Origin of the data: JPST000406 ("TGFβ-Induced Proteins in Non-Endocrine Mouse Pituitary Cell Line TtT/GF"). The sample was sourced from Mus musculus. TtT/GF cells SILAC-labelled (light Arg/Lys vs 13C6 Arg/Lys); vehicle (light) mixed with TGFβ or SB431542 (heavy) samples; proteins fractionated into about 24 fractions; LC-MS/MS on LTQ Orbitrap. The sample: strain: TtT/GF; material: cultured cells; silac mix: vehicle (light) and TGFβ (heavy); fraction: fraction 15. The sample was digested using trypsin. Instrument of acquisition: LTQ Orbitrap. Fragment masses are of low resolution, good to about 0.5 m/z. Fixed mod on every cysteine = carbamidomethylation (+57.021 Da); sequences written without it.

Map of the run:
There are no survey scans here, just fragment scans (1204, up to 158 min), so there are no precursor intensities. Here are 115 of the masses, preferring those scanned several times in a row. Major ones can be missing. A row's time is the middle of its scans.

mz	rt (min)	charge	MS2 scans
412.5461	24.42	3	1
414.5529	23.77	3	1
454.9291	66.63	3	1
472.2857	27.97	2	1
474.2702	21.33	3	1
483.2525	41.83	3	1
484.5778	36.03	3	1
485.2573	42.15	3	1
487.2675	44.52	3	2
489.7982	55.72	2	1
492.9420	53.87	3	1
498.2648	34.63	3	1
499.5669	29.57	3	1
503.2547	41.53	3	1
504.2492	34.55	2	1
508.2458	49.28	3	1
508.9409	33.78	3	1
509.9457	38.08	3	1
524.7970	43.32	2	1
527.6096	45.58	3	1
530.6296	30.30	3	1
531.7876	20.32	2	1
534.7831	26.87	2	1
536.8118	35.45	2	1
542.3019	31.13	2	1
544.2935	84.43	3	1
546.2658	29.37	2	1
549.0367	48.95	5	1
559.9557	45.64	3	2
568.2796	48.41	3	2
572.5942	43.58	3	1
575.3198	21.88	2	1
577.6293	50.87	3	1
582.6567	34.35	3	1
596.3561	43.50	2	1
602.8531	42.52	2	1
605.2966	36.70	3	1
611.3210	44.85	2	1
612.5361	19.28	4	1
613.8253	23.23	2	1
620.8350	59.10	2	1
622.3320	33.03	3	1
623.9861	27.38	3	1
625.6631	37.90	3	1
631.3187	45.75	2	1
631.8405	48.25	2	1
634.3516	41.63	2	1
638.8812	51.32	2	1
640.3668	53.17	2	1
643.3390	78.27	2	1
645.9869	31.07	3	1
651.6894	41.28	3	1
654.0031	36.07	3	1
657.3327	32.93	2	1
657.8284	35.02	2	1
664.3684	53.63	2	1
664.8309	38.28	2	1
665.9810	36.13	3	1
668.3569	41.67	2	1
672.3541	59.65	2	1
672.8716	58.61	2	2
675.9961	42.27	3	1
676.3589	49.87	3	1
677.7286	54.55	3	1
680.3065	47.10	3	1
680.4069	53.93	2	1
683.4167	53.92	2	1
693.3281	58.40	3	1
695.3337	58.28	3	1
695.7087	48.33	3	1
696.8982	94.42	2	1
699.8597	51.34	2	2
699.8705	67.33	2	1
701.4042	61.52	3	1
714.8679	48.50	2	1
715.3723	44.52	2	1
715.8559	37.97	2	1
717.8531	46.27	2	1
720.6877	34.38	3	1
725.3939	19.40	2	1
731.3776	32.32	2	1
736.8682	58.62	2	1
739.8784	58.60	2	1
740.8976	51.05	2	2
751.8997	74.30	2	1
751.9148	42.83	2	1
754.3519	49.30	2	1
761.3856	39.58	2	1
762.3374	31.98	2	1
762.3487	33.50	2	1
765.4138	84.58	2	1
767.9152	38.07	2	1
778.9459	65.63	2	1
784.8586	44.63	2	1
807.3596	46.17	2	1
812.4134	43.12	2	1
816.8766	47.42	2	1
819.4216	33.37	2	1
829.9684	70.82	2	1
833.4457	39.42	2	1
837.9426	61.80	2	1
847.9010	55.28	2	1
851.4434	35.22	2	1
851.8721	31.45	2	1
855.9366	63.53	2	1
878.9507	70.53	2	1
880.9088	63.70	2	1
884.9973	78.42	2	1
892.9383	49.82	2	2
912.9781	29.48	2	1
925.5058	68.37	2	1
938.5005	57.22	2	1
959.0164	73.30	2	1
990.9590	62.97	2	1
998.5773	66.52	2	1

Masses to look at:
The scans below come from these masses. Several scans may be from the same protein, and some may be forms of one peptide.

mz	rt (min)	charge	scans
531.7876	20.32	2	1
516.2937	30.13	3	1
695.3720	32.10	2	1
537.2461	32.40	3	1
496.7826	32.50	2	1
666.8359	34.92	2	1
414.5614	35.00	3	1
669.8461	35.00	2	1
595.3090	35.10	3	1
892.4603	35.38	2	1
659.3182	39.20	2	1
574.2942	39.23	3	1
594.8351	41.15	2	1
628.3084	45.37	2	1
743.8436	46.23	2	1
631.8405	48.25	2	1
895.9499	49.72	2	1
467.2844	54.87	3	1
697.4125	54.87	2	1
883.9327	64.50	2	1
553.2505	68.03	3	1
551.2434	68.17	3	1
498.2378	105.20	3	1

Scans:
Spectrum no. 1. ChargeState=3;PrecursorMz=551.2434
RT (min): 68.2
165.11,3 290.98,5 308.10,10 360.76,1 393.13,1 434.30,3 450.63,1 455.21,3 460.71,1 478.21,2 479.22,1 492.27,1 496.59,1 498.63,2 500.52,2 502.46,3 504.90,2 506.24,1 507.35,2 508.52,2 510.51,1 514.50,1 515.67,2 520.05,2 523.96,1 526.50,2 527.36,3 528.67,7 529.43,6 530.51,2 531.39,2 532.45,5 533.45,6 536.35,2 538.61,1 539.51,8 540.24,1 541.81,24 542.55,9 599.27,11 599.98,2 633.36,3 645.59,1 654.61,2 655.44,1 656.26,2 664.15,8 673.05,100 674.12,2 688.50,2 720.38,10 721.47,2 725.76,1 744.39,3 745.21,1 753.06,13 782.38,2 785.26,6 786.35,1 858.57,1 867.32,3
Labelled peaks:
m/z 532.45: y4
m/z 633.36: y5 +T
m/z 720.38: y6 +S
m/z 867.32: y7 +F
m/z 434.30: y7(2+)
m/z 599.27: y10(2+) +SNE
m/z 673.05: y11(2+) +F
m/z 753.06: y12(2+) +C
m/z 308.10: b2 +FC
m/z 455.21: b3 +F
m/z 785.26: b6 +SNE
m/z 664.15: y11-H2O(2+) or y11-NH3(2+)
m/z 721.47: y6 13C
m/z 786.35: b6 13C
Likeliest peptide: FCFSNEFSTFTHK
Probability correct: 99%
Protein: Transmembrane emp24 domain-containing protein 7 (Tmed7, D3YZZ5)

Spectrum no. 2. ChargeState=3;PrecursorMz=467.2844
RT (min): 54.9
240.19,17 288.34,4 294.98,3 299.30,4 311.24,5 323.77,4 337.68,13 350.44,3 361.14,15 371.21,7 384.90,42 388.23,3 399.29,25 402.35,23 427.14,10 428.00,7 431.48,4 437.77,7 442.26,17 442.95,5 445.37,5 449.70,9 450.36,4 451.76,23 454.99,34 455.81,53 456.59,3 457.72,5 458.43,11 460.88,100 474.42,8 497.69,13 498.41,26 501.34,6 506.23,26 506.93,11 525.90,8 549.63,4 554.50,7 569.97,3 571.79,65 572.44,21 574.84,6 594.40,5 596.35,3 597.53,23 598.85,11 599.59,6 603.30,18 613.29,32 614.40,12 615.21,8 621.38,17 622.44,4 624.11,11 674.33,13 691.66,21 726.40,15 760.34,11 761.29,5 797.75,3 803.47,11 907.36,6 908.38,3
Labelled peaks:
m/z 399.29: y3 +FVK[Label:13C(6)]
m/z 498.41: y4 +V
m/z 597.53: y5 +V
m/z 726.40: y6 +E
m/z 525.90: y10(2+)
m/z 594.40: y11(2+) +H
m/z 603.30: b6
m/z 674.33: b7 +A
m/z 337.68: b7(2+)
m/z 803.47: b8 +E
m/z 402.35: b8(2+)
m/z 451.76: b9(2+) +V
m/z 501.34: b10(2+) +V
m/z 574.84: b11(2+) +F
Likeliest peptide: LVHPGVAEVVFVK[Label:13C(6)]
Probability correct: 99%
Protein: Polymerase delta-interacting protein 3 (Poldip3, Q8BG81)

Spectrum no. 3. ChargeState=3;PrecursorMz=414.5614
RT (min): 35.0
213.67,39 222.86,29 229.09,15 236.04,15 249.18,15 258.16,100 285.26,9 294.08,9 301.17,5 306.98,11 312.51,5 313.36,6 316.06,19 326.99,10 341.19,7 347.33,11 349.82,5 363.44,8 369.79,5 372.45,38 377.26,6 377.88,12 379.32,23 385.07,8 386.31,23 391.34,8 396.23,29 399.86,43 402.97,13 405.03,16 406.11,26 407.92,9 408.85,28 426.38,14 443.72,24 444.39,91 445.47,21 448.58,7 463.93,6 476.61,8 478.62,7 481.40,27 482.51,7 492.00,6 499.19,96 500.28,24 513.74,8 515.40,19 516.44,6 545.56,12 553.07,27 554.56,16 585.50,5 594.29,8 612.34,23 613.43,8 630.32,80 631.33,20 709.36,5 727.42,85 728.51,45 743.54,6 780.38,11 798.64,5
Labelled peaks:
m/z 347.33: y3 +GHK[Label:13C(6)]
m/z 444.39: y4 +P
m/z 222.86: y4(2+)
m/z 515.40: y5 +A
m/z 258.16: y5(2+)
m/z 630.32: y6 +D
m/z 316.06: y6(2+)
m/z 743.54: y7 +L
m/z 372.45: y7(2+)
m/z 553.07: y10(2+) +FTI
m/z 285.26: b2 +HF
m/z 386.31: b3 +T
m/z 499.19: b4 +I
m/z 612.34: b5 +L
m/z 727.42: b6 +D
m/z 798.64: b7 +A
m/z 399.86: b7(2+)
m/z 448.58: b8(2+) +P
m/z 545.56: b10(2+) +GH
m/z 426.38: y4-H2O
m/z 709.36: b6-H2O
m/z 306.98: b5(2+) or y6-H2O(2+)
m/z 408.85: precursor-H2O(3+)
m/z 445.47: y4 13C
m/z 500.28: b4 13C
m/z 516.44: y5 13C
m/z 613.43: b5 13C
m/z 631.33: y6 13C
m/z 728.51: b6 13C
Likeliest peptide: HFTILDAPGHK[Label:13C(6)]
Probability correct: 99%
Protein: Eukaryotic peptide chain release factor GTP-binding subunit ERF3B (Gspt2, Q149F3) (or a close relative)

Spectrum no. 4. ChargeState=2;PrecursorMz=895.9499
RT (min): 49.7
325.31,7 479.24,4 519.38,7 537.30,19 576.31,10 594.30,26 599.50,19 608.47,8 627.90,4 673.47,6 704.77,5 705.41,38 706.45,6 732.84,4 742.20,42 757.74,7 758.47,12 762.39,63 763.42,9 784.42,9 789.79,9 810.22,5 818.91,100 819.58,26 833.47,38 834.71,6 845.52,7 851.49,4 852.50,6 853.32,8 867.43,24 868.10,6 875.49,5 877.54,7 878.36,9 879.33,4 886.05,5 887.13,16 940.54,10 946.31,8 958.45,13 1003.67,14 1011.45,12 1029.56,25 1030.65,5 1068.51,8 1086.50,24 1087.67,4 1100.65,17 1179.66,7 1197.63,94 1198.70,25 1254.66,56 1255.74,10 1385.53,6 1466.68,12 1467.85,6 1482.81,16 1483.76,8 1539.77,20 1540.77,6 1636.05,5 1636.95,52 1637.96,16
Labelled peaks:
m/z 325.31: y3 +SGR[Label:13C(6)]
m/z 608.47: y6 +PGE
m/z 705.41: y7 +P
m/z 762.39: y8 +G
m/z 833.47: y9 +A
m/z 1003.67: y11 +GL
m/z 1100.65: y12 +P
m/z 1197.63: y13 +P
m/z 599.50: y13(2+)
m/z 1254.66: y14 +G
m/z 627.90: y14(2+)
m/z 1482.81: y16 +PM
m/z 742.20: y16(2+)
m/z 1539.77: y17 +G
m/z 1636.95: y18 +P
m/z 818.91: y18(2+)
m/z 867.43: y19(2+) +P
m/z 537.30: b6
m/z 594.30: b7 +G
m/z 845.52: b10 +PPG
m/z 958.45: b11 +L
m/z 1029.56: b12 +A
m/z 1086.50: b13 +G
m/z 1466.68: b17
m/z 1179.66: y13-H2O
m/z 519.38: b6-H2O
m/z 576.31: b7-H2O
m/z 673.47: b8-H2O
m/z 940.54: b11-H2O
m/z 1011.45: b12-H2O
m/z 1068.51: b13-H2O
m/z 887.13: precursor-H2O(2+)
m/z 706.45: y7 13C
m/z 763.42: y8 13C
m/z 1030.65: b12 13C
m/z 1087.67: b13 13C
m/z 1198.70: y13 13C
m/z 1255.74: y14 13C
m/z 1467.85: b17 13C
m/z 1483.76: y16 13C
m/z 1540.77: y17 13C
m/z 1637.96: y18 13C
Likeliest peptide: GPPGPMGPPGLAGPPGESGR[Label:13C(6)]
Probability correct: 99%
Protein: Collagen alpha-1(I) chain (Col1a1, P11087)

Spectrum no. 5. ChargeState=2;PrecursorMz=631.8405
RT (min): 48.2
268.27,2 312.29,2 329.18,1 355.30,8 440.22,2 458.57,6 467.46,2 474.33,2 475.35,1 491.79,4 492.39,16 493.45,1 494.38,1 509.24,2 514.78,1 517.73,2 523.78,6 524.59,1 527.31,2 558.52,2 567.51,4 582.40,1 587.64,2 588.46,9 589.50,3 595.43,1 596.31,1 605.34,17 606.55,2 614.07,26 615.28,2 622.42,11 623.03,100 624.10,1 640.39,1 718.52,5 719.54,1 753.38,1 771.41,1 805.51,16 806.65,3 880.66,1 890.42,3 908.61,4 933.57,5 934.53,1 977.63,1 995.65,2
Labelled peaks:
m/z 355.30: y3 +SSR[Label:13C(6)]
m/z 492.39: y4 +H
m/z 605.34: y5 +L
m/z 718.52: y6 +L
m/z 805.51: y7 +S
m/z 933.57: y8 +Q
m/z 467.46: y8(2+)
m/z 567.51: y10(2+) +SL
m/z 908.61: b8
m/z 995.65: b9 +S
m/z 588.46: y5-NH3
m/z 440.22: b4-H2O
m/z 890.42: b8-H2O
m/z 623.03: precursor-H2O(2+)
m/z 493.45: y4 13C
m/z 589.50: y5-NH3 13C
m/z 719.54: y6 13C
m/z 806.65: y7 13C
m/z 934.53: y8 13C
Likeliest peptide: ESLQSLLHSSR[Label:13C(6)]
Probability correct: 99%
Protein: Protein FAM91A1 (Fam91a1, Q3UVG3)

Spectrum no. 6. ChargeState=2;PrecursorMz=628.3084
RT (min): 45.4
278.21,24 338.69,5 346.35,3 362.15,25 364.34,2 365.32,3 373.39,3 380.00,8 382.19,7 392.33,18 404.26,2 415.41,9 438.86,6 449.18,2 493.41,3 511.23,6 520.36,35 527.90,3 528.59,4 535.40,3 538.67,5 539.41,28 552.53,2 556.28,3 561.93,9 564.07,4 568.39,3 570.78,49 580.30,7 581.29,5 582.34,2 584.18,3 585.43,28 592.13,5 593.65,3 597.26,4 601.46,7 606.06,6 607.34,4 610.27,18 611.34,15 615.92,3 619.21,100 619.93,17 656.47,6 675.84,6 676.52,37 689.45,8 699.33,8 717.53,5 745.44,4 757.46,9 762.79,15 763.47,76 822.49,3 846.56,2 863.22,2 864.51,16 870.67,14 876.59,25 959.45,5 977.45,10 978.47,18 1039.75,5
Labelled peaks:
m/z 278.21: y2 +PR[Label:13C(6)]
m/z 392.33: y3 +N
m/z 539.41: y4 +F
m/z 676.52: y5 +H
m/z 763.47: y6 +S
m/z 876.59: y7 +L
m/z 438.86: y7(2+)
m/z 1039.75: y8 +Y
m/z 520.36: y8(2+)
m/z 570.78: y9(2+) +T
m/z 493.41: b4
m/z 580.30: b5 +S
m/z 717.53: b6 +H
m/z 864.51: b7 +F
m/z 978.47: b8 +N
m/z 745.44: y6-H2O
m/z 561.93: y9-H2O(2+)
m/z 362.15: b3-H2O
m/z 699.33: b6-H2O
m/z 846.56: b7-H2O
m/z 689.45: a6
m/z 619.21: precursor-H2O(2+)
Likeliest peptide: DTYLSHFNPR[Label:13C(6)]
Probability correct: 99%
Protein: Nicotinamide N-methyltransferase (Nnmt, O55239)

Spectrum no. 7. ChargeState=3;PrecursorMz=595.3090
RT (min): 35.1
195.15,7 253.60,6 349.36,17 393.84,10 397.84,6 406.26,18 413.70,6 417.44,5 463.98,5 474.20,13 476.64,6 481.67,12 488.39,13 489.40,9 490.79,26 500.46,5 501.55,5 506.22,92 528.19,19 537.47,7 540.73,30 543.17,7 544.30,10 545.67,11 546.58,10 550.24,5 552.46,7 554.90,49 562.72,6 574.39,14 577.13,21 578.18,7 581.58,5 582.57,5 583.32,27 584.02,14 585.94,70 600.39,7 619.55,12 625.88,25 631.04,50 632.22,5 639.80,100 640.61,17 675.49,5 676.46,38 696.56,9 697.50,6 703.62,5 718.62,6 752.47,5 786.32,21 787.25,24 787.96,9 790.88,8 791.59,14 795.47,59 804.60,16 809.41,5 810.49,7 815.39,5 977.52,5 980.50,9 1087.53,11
Labelled peaks:
m/z 506.22: y6
m/z 619.55: y7 +L
m/z 676.46: y8 +G
m/z 804.60: y9 +Q
m/z 1087.53: y12 +PGE
m/z 544.30: y12(2+)
m/z 718.62: y16(2+)
m/z 795.47: y18(2+) +PG
m/z 195.15: b2 +GH
m/z 600.39: b7
m/z 397.84: b9(2+) +PP
m/z 980.50: b11 +GE
m/z 490.79: b11(2+)
m/z 554.90: b12(2+) +Q
m/z 583.32: b13(2+) +G
m/z 639.80: b14(2+) +L
m/z 752.47: b17(2+) +PGA
m/z 787.96: b18(2+) +A
m/z 488.39: y6-H2O
m/z 417.44: b10-H2O(2+)
m/z 574.39: b13-H2O(2+)
m/z 631.04: b14-H2O(2+)
m/z 349.36: b4 or b8(2+)
Likeliest peptide: GHPGPPGPPGEQGLPGAAGK[Label:13C(6)]
Probability correct: 99%
Protein: Collagen alpha-1(V) chain (Col5a1, O88207) (or a close relative)

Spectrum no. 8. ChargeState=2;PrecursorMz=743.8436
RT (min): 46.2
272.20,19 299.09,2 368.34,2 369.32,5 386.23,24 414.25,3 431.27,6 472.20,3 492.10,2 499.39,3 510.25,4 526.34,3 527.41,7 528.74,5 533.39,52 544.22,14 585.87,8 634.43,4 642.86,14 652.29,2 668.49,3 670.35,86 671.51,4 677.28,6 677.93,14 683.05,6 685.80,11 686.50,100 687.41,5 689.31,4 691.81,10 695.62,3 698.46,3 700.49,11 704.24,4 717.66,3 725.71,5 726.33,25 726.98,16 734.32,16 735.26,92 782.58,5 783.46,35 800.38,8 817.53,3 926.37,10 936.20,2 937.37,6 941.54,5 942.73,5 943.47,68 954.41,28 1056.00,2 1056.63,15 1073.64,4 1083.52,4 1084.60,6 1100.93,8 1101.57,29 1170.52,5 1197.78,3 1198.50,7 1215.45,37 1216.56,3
Labelled peaks:
m/z 272.20: y2 +PR
m/z 386.23: y3 +N
m/z 533.39: y4 +F
m/z 670.35: y5 +H
m/z 783.46: y6 +L
m/z 943.47: y7 +C
m/z 472.20: y7(2+)
m/z 1056.63: y8 +L
m/z 528.74: y8(2+)
m/z 1170.52: y9 +N
m/z 585.87: y9(2+)
m/z 642.86: y10(2+) +N
m/z 686.50: y11(2+) +S
m/z 431.27: b4
m/z 544.22: b5 +L
m/z 704.24: b6 +C
m/z 954.41: b8 +LH
m/z 1101.57: b9 +F
m/z 1215.45: b10 +N
m/z 652.29: y5-H2O
m/z 299.09: b3-H2O
m/z 414.25: b4-NH3
m/z 526.34: b5-H2O
m/z 800.38: b7-NH3
m/z 937.37: b8-NH3
m/z 1083.52: b9-H2O
m/z 1198.50: b10-NH3
m/z 926.37: y7-NH3 or a8
m/z 735.26: precursor-H2O(2+)
m/z 671.51: y5 13C
m/z 1216.56: b10 13C
Likeliest peptide: DSNNLCLHFNPR
Probability correct: 99%
Protein: Galectin-1 (Lgals1, P16045)

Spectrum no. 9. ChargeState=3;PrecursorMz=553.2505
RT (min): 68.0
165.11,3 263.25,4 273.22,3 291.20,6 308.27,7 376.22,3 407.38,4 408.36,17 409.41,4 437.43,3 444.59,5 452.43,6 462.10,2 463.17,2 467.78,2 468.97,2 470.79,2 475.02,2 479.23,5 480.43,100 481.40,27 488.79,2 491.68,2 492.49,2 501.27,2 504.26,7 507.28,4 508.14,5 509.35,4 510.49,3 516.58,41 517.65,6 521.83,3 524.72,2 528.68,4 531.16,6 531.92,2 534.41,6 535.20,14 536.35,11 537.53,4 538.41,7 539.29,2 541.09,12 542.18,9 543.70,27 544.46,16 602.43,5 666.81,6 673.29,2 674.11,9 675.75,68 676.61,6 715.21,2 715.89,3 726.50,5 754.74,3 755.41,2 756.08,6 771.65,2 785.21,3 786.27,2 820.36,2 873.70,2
Against scan 1, this peptide measures about 6.02 Da heavier. The peaks in common include scan 1's b2. Moved by the same mass, divided by the ion's charge: scan 1's y4 to 538.41, y6 to 726.50, y10(2+) to 602.43, y12(2+) to 756.08.
Labelled peaks:
m/z 538.41: y4
m/z 726.50: y6 +ST
m/z 602.43: y10(2+)
m/z 756.08: y12(2+) +CF
m/z 308.27: b2 +FC
m/z 675.75: y11(2+) or b11-H2O(2+)
m/z 539.29: y4 13C
Likeliest peptide: FCFSNEFSTFTHK[Label:13C(6)]
Probability correct: 99%
Protein: Transmembrane emp24 domain-containing protein 7 (Tmed7, D3YZZ5)

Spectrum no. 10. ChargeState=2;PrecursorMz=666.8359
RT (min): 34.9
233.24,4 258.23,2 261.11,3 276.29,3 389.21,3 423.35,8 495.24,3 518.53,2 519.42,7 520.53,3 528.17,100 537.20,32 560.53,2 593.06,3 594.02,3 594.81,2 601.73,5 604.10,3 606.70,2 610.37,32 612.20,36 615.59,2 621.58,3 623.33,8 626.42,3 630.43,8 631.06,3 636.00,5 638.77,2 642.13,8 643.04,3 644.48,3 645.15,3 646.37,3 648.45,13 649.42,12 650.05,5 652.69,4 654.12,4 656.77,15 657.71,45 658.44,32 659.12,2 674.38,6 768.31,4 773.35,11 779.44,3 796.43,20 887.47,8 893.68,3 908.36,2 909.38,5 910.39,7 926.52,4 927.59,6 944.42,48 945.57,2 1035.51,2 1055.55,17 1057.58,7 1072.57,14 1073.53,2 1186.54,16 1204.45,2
Labelled peaks:
m/z 276.29: y2 +EK
m/z 423.35: y3 +F
m/z 537.20: y4 +N
m/z 674.38: y5 +H
m/z 773.35: y6 +V
m/z 887.47: y7 +N
m/z 944.42: y8 +G
m/z 1072.57: y9 +Q
m/z 610.37: y10(2+) +F
m/z 261.11: b2 +IF
m/z 389.21: b3 +Q
m/z 796.43: b7
m/z 910.39: b8 +N
m/z 1057.58: b9 +F
m/z 1186.54: b10 +E
m/z 258.23: y2-H2O
m/z 926.52: y8-H2O
m/z 1055.55: y9-NH3
m/z 779.44: b7-NH3
m/z 233.24: a2
m/z 657.71: precursor-H2O(2+)
m/z 945.57: y8 13C
m/z 1073.53: y9 13C
Likeliest peptide: IFQGNVHNFEK
Probability correct: 99%
Protein: U5 small nuclear ribonucleoprotein 40 kDa protein (Snrnp40, Q6PE01)

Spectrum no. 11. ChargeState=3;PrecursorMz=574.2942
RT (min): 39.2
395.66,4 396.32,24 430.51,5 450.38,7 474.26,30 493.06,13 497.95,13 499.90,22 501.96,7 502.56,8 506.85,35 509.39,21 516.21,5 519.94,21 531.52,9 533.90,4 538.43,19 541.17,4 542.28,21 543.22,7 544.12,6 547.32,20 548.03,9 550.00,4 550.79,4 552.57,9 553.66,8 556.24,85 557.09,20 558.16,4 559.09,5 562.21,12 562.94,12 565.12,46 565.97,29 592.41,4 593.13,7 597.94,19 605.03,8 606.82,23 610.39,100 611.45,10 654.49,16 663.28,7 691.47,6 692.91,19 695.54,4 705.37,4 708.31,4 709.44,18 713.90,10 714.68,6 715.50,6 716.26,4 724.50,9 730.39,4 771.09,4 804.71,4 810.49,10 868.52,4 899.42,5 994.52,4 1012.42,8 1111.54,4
Labelled peaks:
m/z 396.32: y3 +TNR[Label:13C(6)]
m/z 509.39: y4 +I
m/z 610.39: y5 +T
m/z 709.44: y6 +V
m/z 548.03: y10(2+)
m/z 724.50: y13(2+) +TDH
m/z 899.42: b8
m/z 450.38: b8(2+)
m/z 1012.42: b9 +L
m/z 506.85: b9(2+)
m/z 1111.54: b10 +V
m/z 556.24: b10(2+)
m/z 606.82: b11(2+) +T
m/z 713.90: b13(2+) +IT
m/z 592.41: y5-H2O
m/z 691.47: y6-H2O
m/z 994.52: b9-H2O
m/z 497.95: b9-H2O(2+)
m/z 597.94: b11-H2O(2+)
m/z 654.49: b12-H2O(2+)
m/z 611.45: y5 13C
Likeliest peptide: LCTDHGSQLVTITNR[Label:13C(6)]
Probability correct: 99%
Protein: C-type mannose receptor 2 (Mrc2, Q64449)

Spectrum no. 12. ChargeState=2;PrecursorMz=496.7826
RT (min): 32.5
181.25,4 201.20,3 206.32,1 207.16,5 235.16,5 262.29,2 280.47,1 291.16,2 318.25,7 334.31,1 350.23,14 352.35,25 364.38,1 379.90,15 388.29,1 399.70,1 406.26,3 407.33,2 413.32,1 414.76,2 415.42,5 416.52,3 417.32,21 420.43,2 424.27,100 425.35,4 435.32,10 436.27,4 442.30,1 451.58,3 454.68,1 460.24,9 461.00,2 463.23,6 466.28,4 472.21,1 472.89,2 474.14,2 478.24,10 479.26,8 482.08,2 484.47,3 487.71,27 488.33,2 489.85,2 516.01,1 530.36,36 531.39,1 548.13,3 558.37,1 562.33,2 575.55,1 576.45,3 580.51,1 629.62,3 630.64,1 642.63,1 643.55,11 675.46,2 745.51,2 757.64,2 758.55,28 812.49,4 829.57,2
Labelled peaks:
m/z 181.25: y1 +R[Label:13C(6)]
m/z 318.25: y2 +H
m/z 417.32: y3 +V
m/z 530.36: y4 +I
m/z 643.55: y5 +I
m/z 758.55: y6 +D
m/z 379.90: y6(2+)
m/z 829.57: y7 +A
m/z 415.42: y7(2+)
m/z 235.16: b2 +YA
m/z 350.23: b3 +D
m/z 463.23: b4 +I
m/z 576.45: b5 +I
m/z 207.16: a2
m/z 435.32: a4
m/z 487.71: precursor-H2O(2+)
m/z 531.39: y4 13C
Likeliest peptide: YADIIVHR[Label:13C(6)]
Probability correct: 99%
Protein: Exosome complex exonuclease RRP44 (Dis3, Q9CSH3)

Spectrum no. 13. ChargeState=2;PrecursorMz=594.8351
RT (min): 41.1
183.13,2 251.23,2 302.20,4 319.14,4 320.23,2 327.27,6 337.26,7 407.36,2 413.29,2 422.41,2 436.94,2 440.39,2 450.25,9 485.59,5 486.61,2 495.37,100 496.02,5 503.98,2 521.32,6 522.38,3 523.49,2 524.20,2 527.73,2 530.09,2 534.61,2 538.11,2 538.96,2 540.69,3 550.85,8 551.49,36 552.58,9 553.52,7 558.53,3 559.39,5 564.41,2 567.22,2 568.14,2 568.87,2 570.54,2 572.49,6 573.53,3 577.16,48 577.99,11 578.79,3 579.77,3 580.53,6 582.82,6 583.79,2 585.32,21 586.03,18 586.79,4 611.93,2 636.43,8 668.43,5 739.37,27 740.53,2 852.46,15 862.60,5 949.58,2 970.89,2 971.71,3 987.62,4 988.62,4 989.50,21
Labelled peaks:
m/z 327.27: y3 +SSK[Label:13C(6)]
m/z 440.39: y4 +L
m/z 668.43: y6 +DI
m/z 739.37: y7 +A
m/z 852.46: y8 +L
m/z 989.50: y9 +H
m/z 495.37: y9(2+)
m/z 559.39: y10(2+) +Q
m/z 337.26: b3 +AQH
m/z 450.25: b4 +L
m/z 521.32: b5 +A
m/z 636.43: b6 +D
m/z 862.60: b8 +IL
m/z 949.58: b9 +S
m/z 971.71: y9-H2O
m/z 183.13: b2-NH3
m/z 319.14: b3-H2O
m/z 586.03: precursor-H2O(2+)
m/z 740.53: y7 13C
Likeliest peptide: AQHLADILSSK[Label:13C(6)]
Probability correct: 99%
Protein: Probable ATP-dependent RNA helicase DDX20 (Ddx20, Q9JJY4)

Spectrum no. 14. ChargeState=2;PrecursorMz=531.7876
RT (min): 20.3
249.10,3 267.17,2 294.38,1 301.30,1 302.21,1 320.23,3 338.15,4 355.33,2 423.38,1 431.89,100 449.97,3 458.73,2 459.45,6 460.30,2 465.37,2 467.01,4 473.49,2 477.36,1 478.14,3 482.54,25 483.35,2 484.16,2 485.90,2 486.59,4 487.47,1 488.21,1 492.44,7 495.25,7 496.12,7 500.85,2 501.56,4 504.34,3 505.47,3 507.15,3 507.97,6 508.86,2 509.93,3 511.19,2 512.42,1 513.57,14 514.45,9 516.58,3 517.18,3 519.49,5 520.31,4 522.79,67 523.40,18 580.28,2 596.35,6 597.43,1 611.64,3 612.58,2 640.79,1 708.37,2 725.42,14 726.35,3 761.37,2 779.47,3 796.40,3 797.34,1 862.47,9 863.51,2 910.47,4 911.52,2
Labelled peaks:
m/z 596.35: y5
m/z 725.42: y6 +E
m/z 862.47: y7 +H
m/z 431.89: y7(2+)
m/z 482.54: y8(2+) +T
m/z 580.28: b5
m/z 779.47: b7 +QA
m/z 910.47: b8 +M
m/z 320.23: b3-H2O
m/z 522.79: precursor-H2O(2+)
m/z 597.43: y5 13C
m/z 726.35: y6 13C
m/z 863.51: y7 13C
m/z 911.52: b8 13C
Likeliest peptide: VTHELQAMK[Label:13C(6)]
Probability correct: 99%
Protein: 26S proteasome regulatory subunit 6A (Psmc3, O88685)

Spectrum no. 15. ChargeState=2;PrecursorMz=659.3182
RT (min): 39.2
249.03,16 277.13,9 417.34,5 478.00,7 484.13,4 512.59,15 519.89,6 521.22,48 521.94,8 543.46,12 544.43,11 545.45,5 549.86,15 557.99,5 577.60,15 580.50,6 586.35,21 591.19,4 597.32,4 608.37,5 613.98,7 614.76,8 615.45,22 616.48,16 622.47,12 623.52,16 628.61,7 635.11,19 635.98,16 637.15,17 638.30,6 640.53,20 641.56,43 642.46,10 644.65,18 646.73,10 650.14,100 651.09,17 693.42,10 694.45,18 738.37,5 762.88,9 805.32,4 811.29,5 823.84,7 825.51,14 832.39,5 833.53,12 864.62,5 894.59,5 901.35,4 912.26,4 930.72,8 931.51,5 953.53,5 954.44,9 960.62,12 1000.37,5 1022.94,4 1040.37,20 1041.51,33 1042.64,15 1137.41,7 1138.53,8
Labelled peaks:
m/z 417.34: y3 +VHR[Label:13C(6)]
m/z 580.50: y4 +Y
m/z 694.45: y5 +N
m/z 825.51: y6 +M
m/z 954.44: y7 +E
m/z 478.00: y7(2+)
m/z 1041.51: y8 +S
m/z 521.22: y8(2+)
m/z 277.13: b2 +YL
m/z 738.37: b6
m/z 901.35: b7 +Y
m/z 1000.37: b8 +V
m/z 249.03: a2
m/z 650.14: precursor-H2O(2+)
m/z 1042.64: y8 13C
Likeliest peptide: YLSEMNYVHR[Label:13C(6)]
Probability correct: 99%
Protein: Ephrin type-B receptor 1 (Ephb1, Q8CBF3) (or a close relative)

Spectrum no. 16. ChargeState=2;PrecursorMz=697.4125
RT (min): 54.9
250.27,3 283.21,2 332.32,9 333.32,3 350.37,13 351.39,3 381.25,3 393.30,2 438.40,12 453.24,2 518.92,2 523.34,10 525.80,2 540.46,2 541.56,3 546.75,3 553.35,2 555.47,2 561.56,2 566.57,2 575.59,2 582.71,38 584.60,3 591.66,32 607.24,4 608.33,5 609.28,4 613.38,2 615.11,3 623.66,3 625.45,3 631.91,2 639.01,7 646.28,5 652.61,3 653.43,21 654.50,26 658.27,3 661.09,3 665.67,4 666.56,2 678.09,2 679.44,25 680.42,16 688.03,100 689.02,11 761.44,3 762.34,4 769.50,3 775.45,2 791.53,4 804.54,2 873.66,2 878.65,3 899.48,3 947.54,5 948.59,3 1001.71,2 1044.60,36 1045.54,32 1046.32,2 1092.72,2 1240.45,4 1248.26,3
Labelled peaks:
m/z 393.30: y3 +FVK
m/z 791.53: y7
m/z 947.54: y9 +GV
m/z 1044.60: y10 +P
m/z 350.37: b3 +LVH
m/z 1001.71: b10
m/z 873.66: y8-NH3
m/z 582.71: y11-H2O(2+)
m/z 332.32: b3-H2O
m/z 591.66: y11(2+) or y5
m/z 688.03: precursor-H2O(2+)
m/z 351.39: b3 13C
m/z 948.59: y9 13C
Likeliest peptide: LVHPGVAEVVFVK
Probability correct: 90%
Protein: Polymerase delta-interacting protein 3 (Poldip3, Q8BG81)

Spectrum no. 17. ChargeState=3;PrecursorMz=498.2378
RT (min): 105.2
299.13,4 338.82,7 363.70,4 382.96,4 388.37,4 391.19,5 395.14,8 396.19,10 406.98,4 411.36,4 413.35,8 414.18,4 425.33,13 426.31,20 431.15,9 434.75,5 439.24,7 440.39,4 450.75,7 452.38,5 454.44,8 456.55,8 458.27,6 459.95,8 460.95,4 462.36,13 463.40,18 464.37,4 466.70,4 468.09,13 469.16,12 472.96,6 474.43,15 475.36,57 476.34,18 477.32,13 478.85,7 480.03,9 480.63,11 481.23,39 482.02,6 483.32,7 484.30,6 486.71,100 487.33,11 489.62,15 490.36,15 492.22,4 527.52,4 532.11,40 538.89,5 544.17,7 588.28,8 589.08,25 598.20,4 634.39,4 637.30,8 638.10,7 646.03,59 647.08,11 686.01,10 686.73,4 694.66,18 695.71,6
Compared with scan 8, this peptide measures about 6.02 Da heavier. The peaks in common include scan 8's b4 and b5. Moved by the same mass, divided by the ion's charge: that scan's y7(2+) to 475.36, y8(2+) to 532.11, y9(2+) to 589.08, y10(2+) to 646.03.
Labelled peaks:
m/z 475.36: y7(2+)
m/z 532.11: y8(2+) +L
m/z 589.08: y9(2+) +N
m/z 646.03: y10(2+) +N
m/z 431.15: b4
m/z 544.17: b5 +L
Likeliest peptide: DSNNLCLHFNPR[Label:13C(6)]
Probability correct: 99%
Protein: Galectin-1 (Lgals1, P16045)

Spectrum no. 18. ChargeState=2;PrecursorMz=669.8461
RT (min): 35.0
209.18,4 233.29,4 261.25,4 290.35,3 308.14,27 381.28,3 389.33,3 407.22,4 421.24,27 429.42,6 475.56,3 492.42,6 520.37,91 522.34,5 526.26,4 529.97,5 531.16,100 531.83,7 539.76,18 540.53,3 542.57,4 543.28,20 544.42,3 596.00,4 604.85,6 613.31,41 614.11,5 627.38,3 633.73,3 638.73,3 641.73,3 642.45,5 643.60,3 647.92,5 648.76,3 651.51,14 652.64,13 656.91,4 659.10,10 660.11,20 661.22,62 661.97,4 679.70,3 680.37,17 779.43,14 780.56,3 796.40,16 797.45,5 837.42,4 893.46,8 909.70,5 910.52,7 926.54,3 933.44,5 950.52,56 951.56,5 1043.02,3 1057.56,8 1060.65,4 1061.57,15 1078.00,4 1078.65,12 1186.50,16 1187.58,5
Against scan 10, the neutral mass is about 6.02 Da heavier. Shared peaks include scan 10's b2, b3, b7, b8, b9 and b10. Shifted by that mass: that scan's y4 to 543.28, y5 to 680.37, y6 to 779.43, y8 to 950.52, y9 to 1078.65.
Labelled peaks:
m/z 543.28: y4
m/z 680.37: y5 +H
m/z 779.43: y6 +V
m/z 950.52: y8 +GN
m/z 1078.65: y9 +Q
m/z 539.76: y9(2+)
m/z 613.31: y10(2+) +F
m/z 261.25: b2 +IF
m/z 389.33: b3 +Q
m/z 796.40: b7
m/z 910.52: b8 +N
m/z 1057.56: b9 +F
m/z 1186.50: b10 +E
m/z 526.26: y4-NH3
m/z 933.44: y8-NH3
m/z 1061.57: y9-NH3
m/z 520.37: b9-H2O(2+)
m/z 233.29: a2
m/z 661.22: precursor-H2O(2+)
m/z 544.42: y4 13C
m/z 780.56: y6 13C
m/z 797.45: b7 13C
m/z 951.56: y8 13C
m/z 1187.58: b10 13C
Likeliest peptide: IFQGNVHNFEK[Label:13C(6)]
Probability correct: 99%
Protein: U5 small nuclear ribonucleoprotein 40 kDa protein (Snrnp40, Q6PE01)

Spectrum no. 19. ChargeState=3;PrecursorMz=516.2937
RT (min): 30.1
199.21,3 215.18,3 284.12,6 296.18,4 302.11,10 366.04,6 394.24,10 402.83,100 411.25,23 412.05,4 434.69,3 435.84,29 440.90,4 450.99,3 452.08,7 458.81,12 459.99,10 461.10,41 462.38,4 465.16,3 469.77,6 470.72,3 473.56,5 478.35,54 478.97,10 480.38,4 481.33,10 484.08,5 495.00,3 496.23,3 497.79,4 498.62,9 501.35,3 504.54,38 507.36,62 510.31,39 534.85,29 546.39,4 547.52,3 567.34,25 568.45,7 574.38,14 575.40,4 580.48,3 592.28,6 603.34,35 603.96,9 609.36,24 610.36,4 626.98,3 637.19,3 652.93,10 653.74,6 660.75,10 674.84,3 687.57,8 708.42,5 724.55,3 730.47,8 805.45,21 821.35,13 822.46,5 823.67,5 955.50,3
Labelled peaks:
m/z 394.24: y3 +NVR[Label:13C(6)]
m/z 481.33: y4 +S
m/z 609.36: y5 +Q
m/z 724.55: y6 +D
m/z 821.35: y7 +P
m/z 411.25: y7(2+)
m/z 955.50: y8 +K[Label:13C(6)]
m/z 478.35: y8(2+)
m/z 534.85: y9(2+) +I
m/z 603.34: y10(2+) +H
m/z 402.83: y10(3+)
m/z 652.93: y11(2+) +V
m/z 435.84: y11(3+)
m/z 823.67: b7
m/z 574.38: b5-H2O
m/z 805.45: b7-H2O
m/z 215.18: a2
m/z 461.10: b8-H2O(2+) or b4-H2O
m/z 510.31: precursor-H2O(3+)
m/z 575.40: b5-H2O 13C
m/z 610.36: y5 13C
m/z 822.46: y7 13C
Likeliest peptide: ELVHIK[Label:13C(6)]PDQSNVR[Label:13C(6)]
Probability correct: 99%
Protein: Solute carrier family 12 member 4 (Slc12a4, Q9JIS8)

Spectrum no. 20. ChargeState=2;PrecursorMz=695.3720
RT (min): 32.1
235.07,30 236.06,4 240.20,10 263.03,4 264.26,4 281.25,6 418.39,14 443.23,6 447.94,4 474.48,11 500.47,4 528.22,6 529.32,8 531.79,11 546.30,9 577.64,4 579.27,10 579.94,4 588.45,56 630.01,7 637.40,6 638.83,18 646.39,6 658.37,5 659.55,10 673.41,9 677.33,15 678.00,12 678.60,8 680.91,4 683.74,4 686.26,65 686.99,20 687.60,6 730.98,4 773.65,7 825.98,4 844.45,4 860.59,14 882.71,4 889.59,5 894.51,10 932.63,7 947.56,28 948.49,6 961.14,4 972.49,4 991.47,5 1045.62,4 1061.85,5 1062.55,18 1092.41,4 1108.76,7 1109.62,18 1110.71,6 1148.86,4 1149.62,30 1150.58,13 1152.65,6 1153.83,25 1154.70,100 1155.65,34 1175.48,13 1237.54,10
Labelled peaks:
m/z 281.25: y2 +QK[Label:13C(6)]
m/z 418.39: y3 +H
m/z 546.30: y4 +Q
m/z 659.55: y5 +L
m/z 773.65: y6 +N
m/z 860.59: y7 +S
m/z 947.56: y8 +S
m/z 474.48: y8(2+)
m/z 1062.55: y9 +D
m/z 531.79: y9(2+)
m/z 1175.48: y10 +L
m/z 588.45: y10(2+)
m/z 638.83: y11(2+) +T
m/z 443.23: b4
m/z 844.45: b8
m/z 972.49: b9 +Q
m/z 1109.62: b10 +H
m/z 1237.54: b11 +Q
m/z 529.32: y4-NH3
m/z 1045.62: y9-NH3
m/z 686.26: precursor-H2O(2+)
m/z 948.49: y8 13C
m/z 1110.71: b10 13C
Likeliest peptide: ITLDSSNLQHQK[Label:13C(6)]
Probability correct: 99%
Protein: Exosome complex exonuclease RRP44 (Dis3, Q9CSH3)

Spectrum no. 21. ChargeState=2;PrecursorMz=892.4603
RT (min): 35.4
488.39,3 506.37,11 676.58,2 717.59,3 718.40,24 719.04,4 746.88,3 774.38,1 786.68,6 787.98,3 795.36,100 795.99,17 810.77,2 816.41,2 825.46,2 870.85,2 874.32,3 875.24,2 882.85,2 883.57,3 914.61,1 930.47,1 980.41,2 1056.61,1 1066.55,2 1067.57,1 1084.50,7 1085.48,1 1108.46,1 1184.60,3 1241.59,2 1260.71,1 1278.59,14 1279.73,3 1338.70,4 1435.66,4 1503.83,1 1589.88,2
The same neutral mass as scan 7, in a different charge state and at about the same time. The peaks in common include that scan's b11, b18(2+), y6, y16(2+) and y18(2+).
Labelled peaks:
m/z 506.37: y6
m/z 1184.60: y13
m/z 1338.70: y15 +PG
m/z 1435.66: y16 +P
m/z 718.40: y16(2+)
m/z 746.88: y17(2+) +G
m/z 1589.88: y18 +P
m/z 795.36: y18(2+)
m/z 980.41: b11
m/z 1108.46: b12 +Q
m/z 1278.59: b14 +GL
m/z 787.98: b18(2+)
m/z 488.39: y6-H2O
m/z 883.57: precursor-H2O(2+)
m/z 1279.73: b14 13C
Likeliest peptide: GHPGPPGPPGEQGLPGAAGK[Label:13C(6)]
Probability correct: 99%
Protein: Collagen alpha-1(V) chain (Col5a1, O88207) (or a close relative)

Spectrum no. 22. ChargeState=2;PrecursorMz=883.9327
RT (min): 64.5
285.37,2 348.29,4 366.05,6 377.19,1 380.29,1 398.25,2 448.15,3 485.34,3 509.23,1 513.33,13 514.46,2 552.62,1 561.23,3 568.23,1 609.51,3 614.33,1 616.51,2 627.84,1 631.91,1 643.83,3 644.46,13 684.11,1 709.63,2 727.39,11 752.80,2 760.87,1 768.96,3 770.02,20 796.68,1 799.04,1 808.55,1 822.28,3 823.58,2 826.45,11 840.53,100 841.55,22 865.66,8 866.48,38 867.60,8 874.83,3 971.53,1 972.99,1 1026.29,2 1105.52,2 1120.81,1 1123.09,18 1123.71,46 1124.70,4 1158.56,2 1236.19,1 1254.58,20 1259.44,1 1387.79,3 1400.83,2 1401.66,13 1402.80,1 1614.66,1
Labelled peaks:
m/z 609.51: y6
m/z 866.48: y9 +SGL
m/z 1123.71: y11 +PC
m/z 1254.58: y12 +M
m/z 1401.66: y13 +F
m/z 770.02: y14(2+) +H
m/z 826.45: y15(2+) +I
m/z 366.05: b3 +DIH
m/z 513.33: b4 +F
m/z 644.46: b5 +M
m/z 1158.56: b10
m/z 1387.79: b13 +TGA
m/z 348.29: b3-H2O
m/z 485.34: a4
m/z 874.83: precursor-H2O(2+)
m/z 514.46: b4 13C
m/z 867.60: y9 13C
m/z 1124.70: y11 13C
m/z 1402.80: y13 13C
Likeliest peptide: DIHFMPCSGLTGANIK[Label:13C(6)]
Probability correct: 50%
Alternative assignments: DIHFMPCSGLTGANLK[Label:13C(6)], 50%
Protein: Eukaryotic peptide chain release factor GTP-binding subunit ERF3B (Gspt2, Q149F3) (or a close relative)

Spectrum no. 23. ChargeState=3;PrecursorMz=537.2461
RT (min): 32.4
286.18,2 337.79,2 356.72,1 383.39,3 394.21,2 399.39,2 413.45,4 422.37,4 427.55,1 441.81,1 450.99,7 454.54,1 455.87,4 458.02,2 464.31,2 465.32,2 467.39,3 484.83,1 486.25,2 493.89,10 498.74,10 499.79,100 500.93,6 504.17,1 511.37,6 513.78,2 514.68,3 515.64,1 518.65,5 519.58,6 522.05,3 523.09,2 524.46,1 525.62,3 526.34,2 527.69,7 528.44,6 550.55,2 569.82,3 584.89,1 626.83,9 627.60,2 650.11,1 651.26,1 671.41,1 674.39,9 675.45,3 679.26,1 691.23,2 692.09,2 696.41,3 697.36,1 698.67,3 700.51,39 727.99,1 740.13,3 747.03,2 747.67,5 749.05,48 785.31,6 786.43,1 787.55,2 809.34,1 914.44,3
Labelled peaks:
m/z 383.39: y3 +AMR[Label:13C(6)]
m/z 511.37: y5 +GA
m/z 785.31: y8 +GGC
m/z 914.44: y9 +E
m/z 626.83: y12(2+) +NSH
m/z 700.51: y13(2+) +F
m/z 749.05: y14(2+) +P
m/z 499.79: y14(3+)
m/z 696.41: b6
m/z 413.45: b7(2+) +E
m/z 493.89: y14-H2O(3+)
m/z 697.36: b6 13C
m/z 786.43: y8 13C
Likeliest peptide: IPFNSHEGGCGAAMR[Label:13C(6)]
Probability correct: 99%
Protein: ADP-ribosylhydrolase ARH1 (Adprh, P54923)

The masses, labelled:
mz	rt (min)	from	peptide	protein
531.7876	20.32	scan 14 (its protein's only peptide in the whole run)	VTHELQAMK[Label:13C(6)]	Psmc3 (rests on one peptide)
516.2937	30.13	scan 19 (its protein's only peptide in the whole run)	ELVHIK[Label:13C(6)]PDQSNVR[Label:13C(6)]	Slc12a4 (rests on one peptide)
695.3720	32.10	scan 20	ITLDSSNLQHQK[Label:13C(6)]	Dis3
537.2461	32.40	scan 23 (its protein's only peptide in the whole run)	IPFNSHEGGCGAAMR[Label:13C(6)]	Adprh (rests on one peptide)
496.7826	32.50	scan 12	YADIIVHR[Label:13C(6)]	Dis3
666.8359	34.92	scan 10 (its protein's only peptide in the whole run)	IFQGNVHNFEK	Snrnp40 (rests on one peptide)
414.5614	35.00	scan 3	HFTILDAPGHK[Label:13C(6)]	Gspt2 (or a close relative)
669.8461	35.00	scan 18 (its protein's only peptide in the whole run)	IFQGNVHNFEK[Label:13C(6)]	Snrnp40 (rests on one peptide)
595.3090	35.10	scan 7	GHPGPPGPPGEQGLPGAAGK[Label:13C(6)]	Col5a1 (or a close relative)
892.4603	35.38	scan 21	GHPGPPGPPGEQGLPGAAGK[Label:13C(6)]	Col5a1 (or a close relative)
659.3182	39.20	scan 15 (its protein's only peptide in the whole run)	YLSEMNYVHR[Label:13C(6)]	Ephb1 (or a close relative) (rests on one peptide)
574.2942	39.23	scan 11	LCTDHGSQLVTITNR[Label:13C(6)]	Mrc2
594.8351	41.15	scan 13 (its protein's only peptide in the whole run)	AQHLADILSSK[Label:13C(6)]	Ddx20 (rests on one peptide)
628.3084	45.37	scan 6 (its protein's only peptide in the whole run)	DTYLSHFNPR[Label:13C(6)]	Nnmt (rests on one peptide)
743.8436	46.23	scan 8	DSNNLCLHFNPR	Lgals1
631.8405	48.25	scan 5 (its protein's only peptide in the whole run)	ESLQSLLHSSR[Label:13C(6)]	Fam91a1 (rests on one peptide)
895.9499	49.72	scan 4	GPPGPMGPPGLAGPPGESGR[Label:13C(6)]	Col1a1
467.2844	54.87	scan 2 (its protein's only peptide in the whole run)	LVHPGVAEVVFVK[Label:13C(6)]	Poldip3 (rests on one peptide)
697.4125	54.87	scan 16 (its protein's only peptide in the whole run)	LVHPGVAEVVFVK	Poldip3 (rests on one peptide)
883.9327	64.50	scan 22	DIHFMPCSGLTGANIK[Label:13C(6)] (I or L uncertain)	Gspt2 (or a close relative)
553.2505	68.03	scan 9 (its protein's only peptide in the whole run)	FCFSNEFSTFTHK[Label:13C(6)]	Tmed7 (rests on one peptide)
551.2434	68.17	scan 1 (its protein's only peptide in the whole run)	FCFSNEFSTFTHK	Tmed7 (rests on one peptide)
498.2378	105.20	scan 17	DSNNLCLHFNPR[Label:13C(6)]	Lgals1

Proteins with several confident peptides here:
- Scans 3 and 22: 2 peptides of Eukaryotic peptide chain release factor GTP-binding subunit ERF3B (Gspt2, Q149F3). These scans cover residues 286-296 and 388-403 of its 632 residues. Each could also come from a close relative.
- Scans 12 and 20: 2 peptides of Exosome complex exonuclease RRP44 (Dis3, Q9CSH3). These scans cover residues 782-789 and 911-922 of its 958 residues.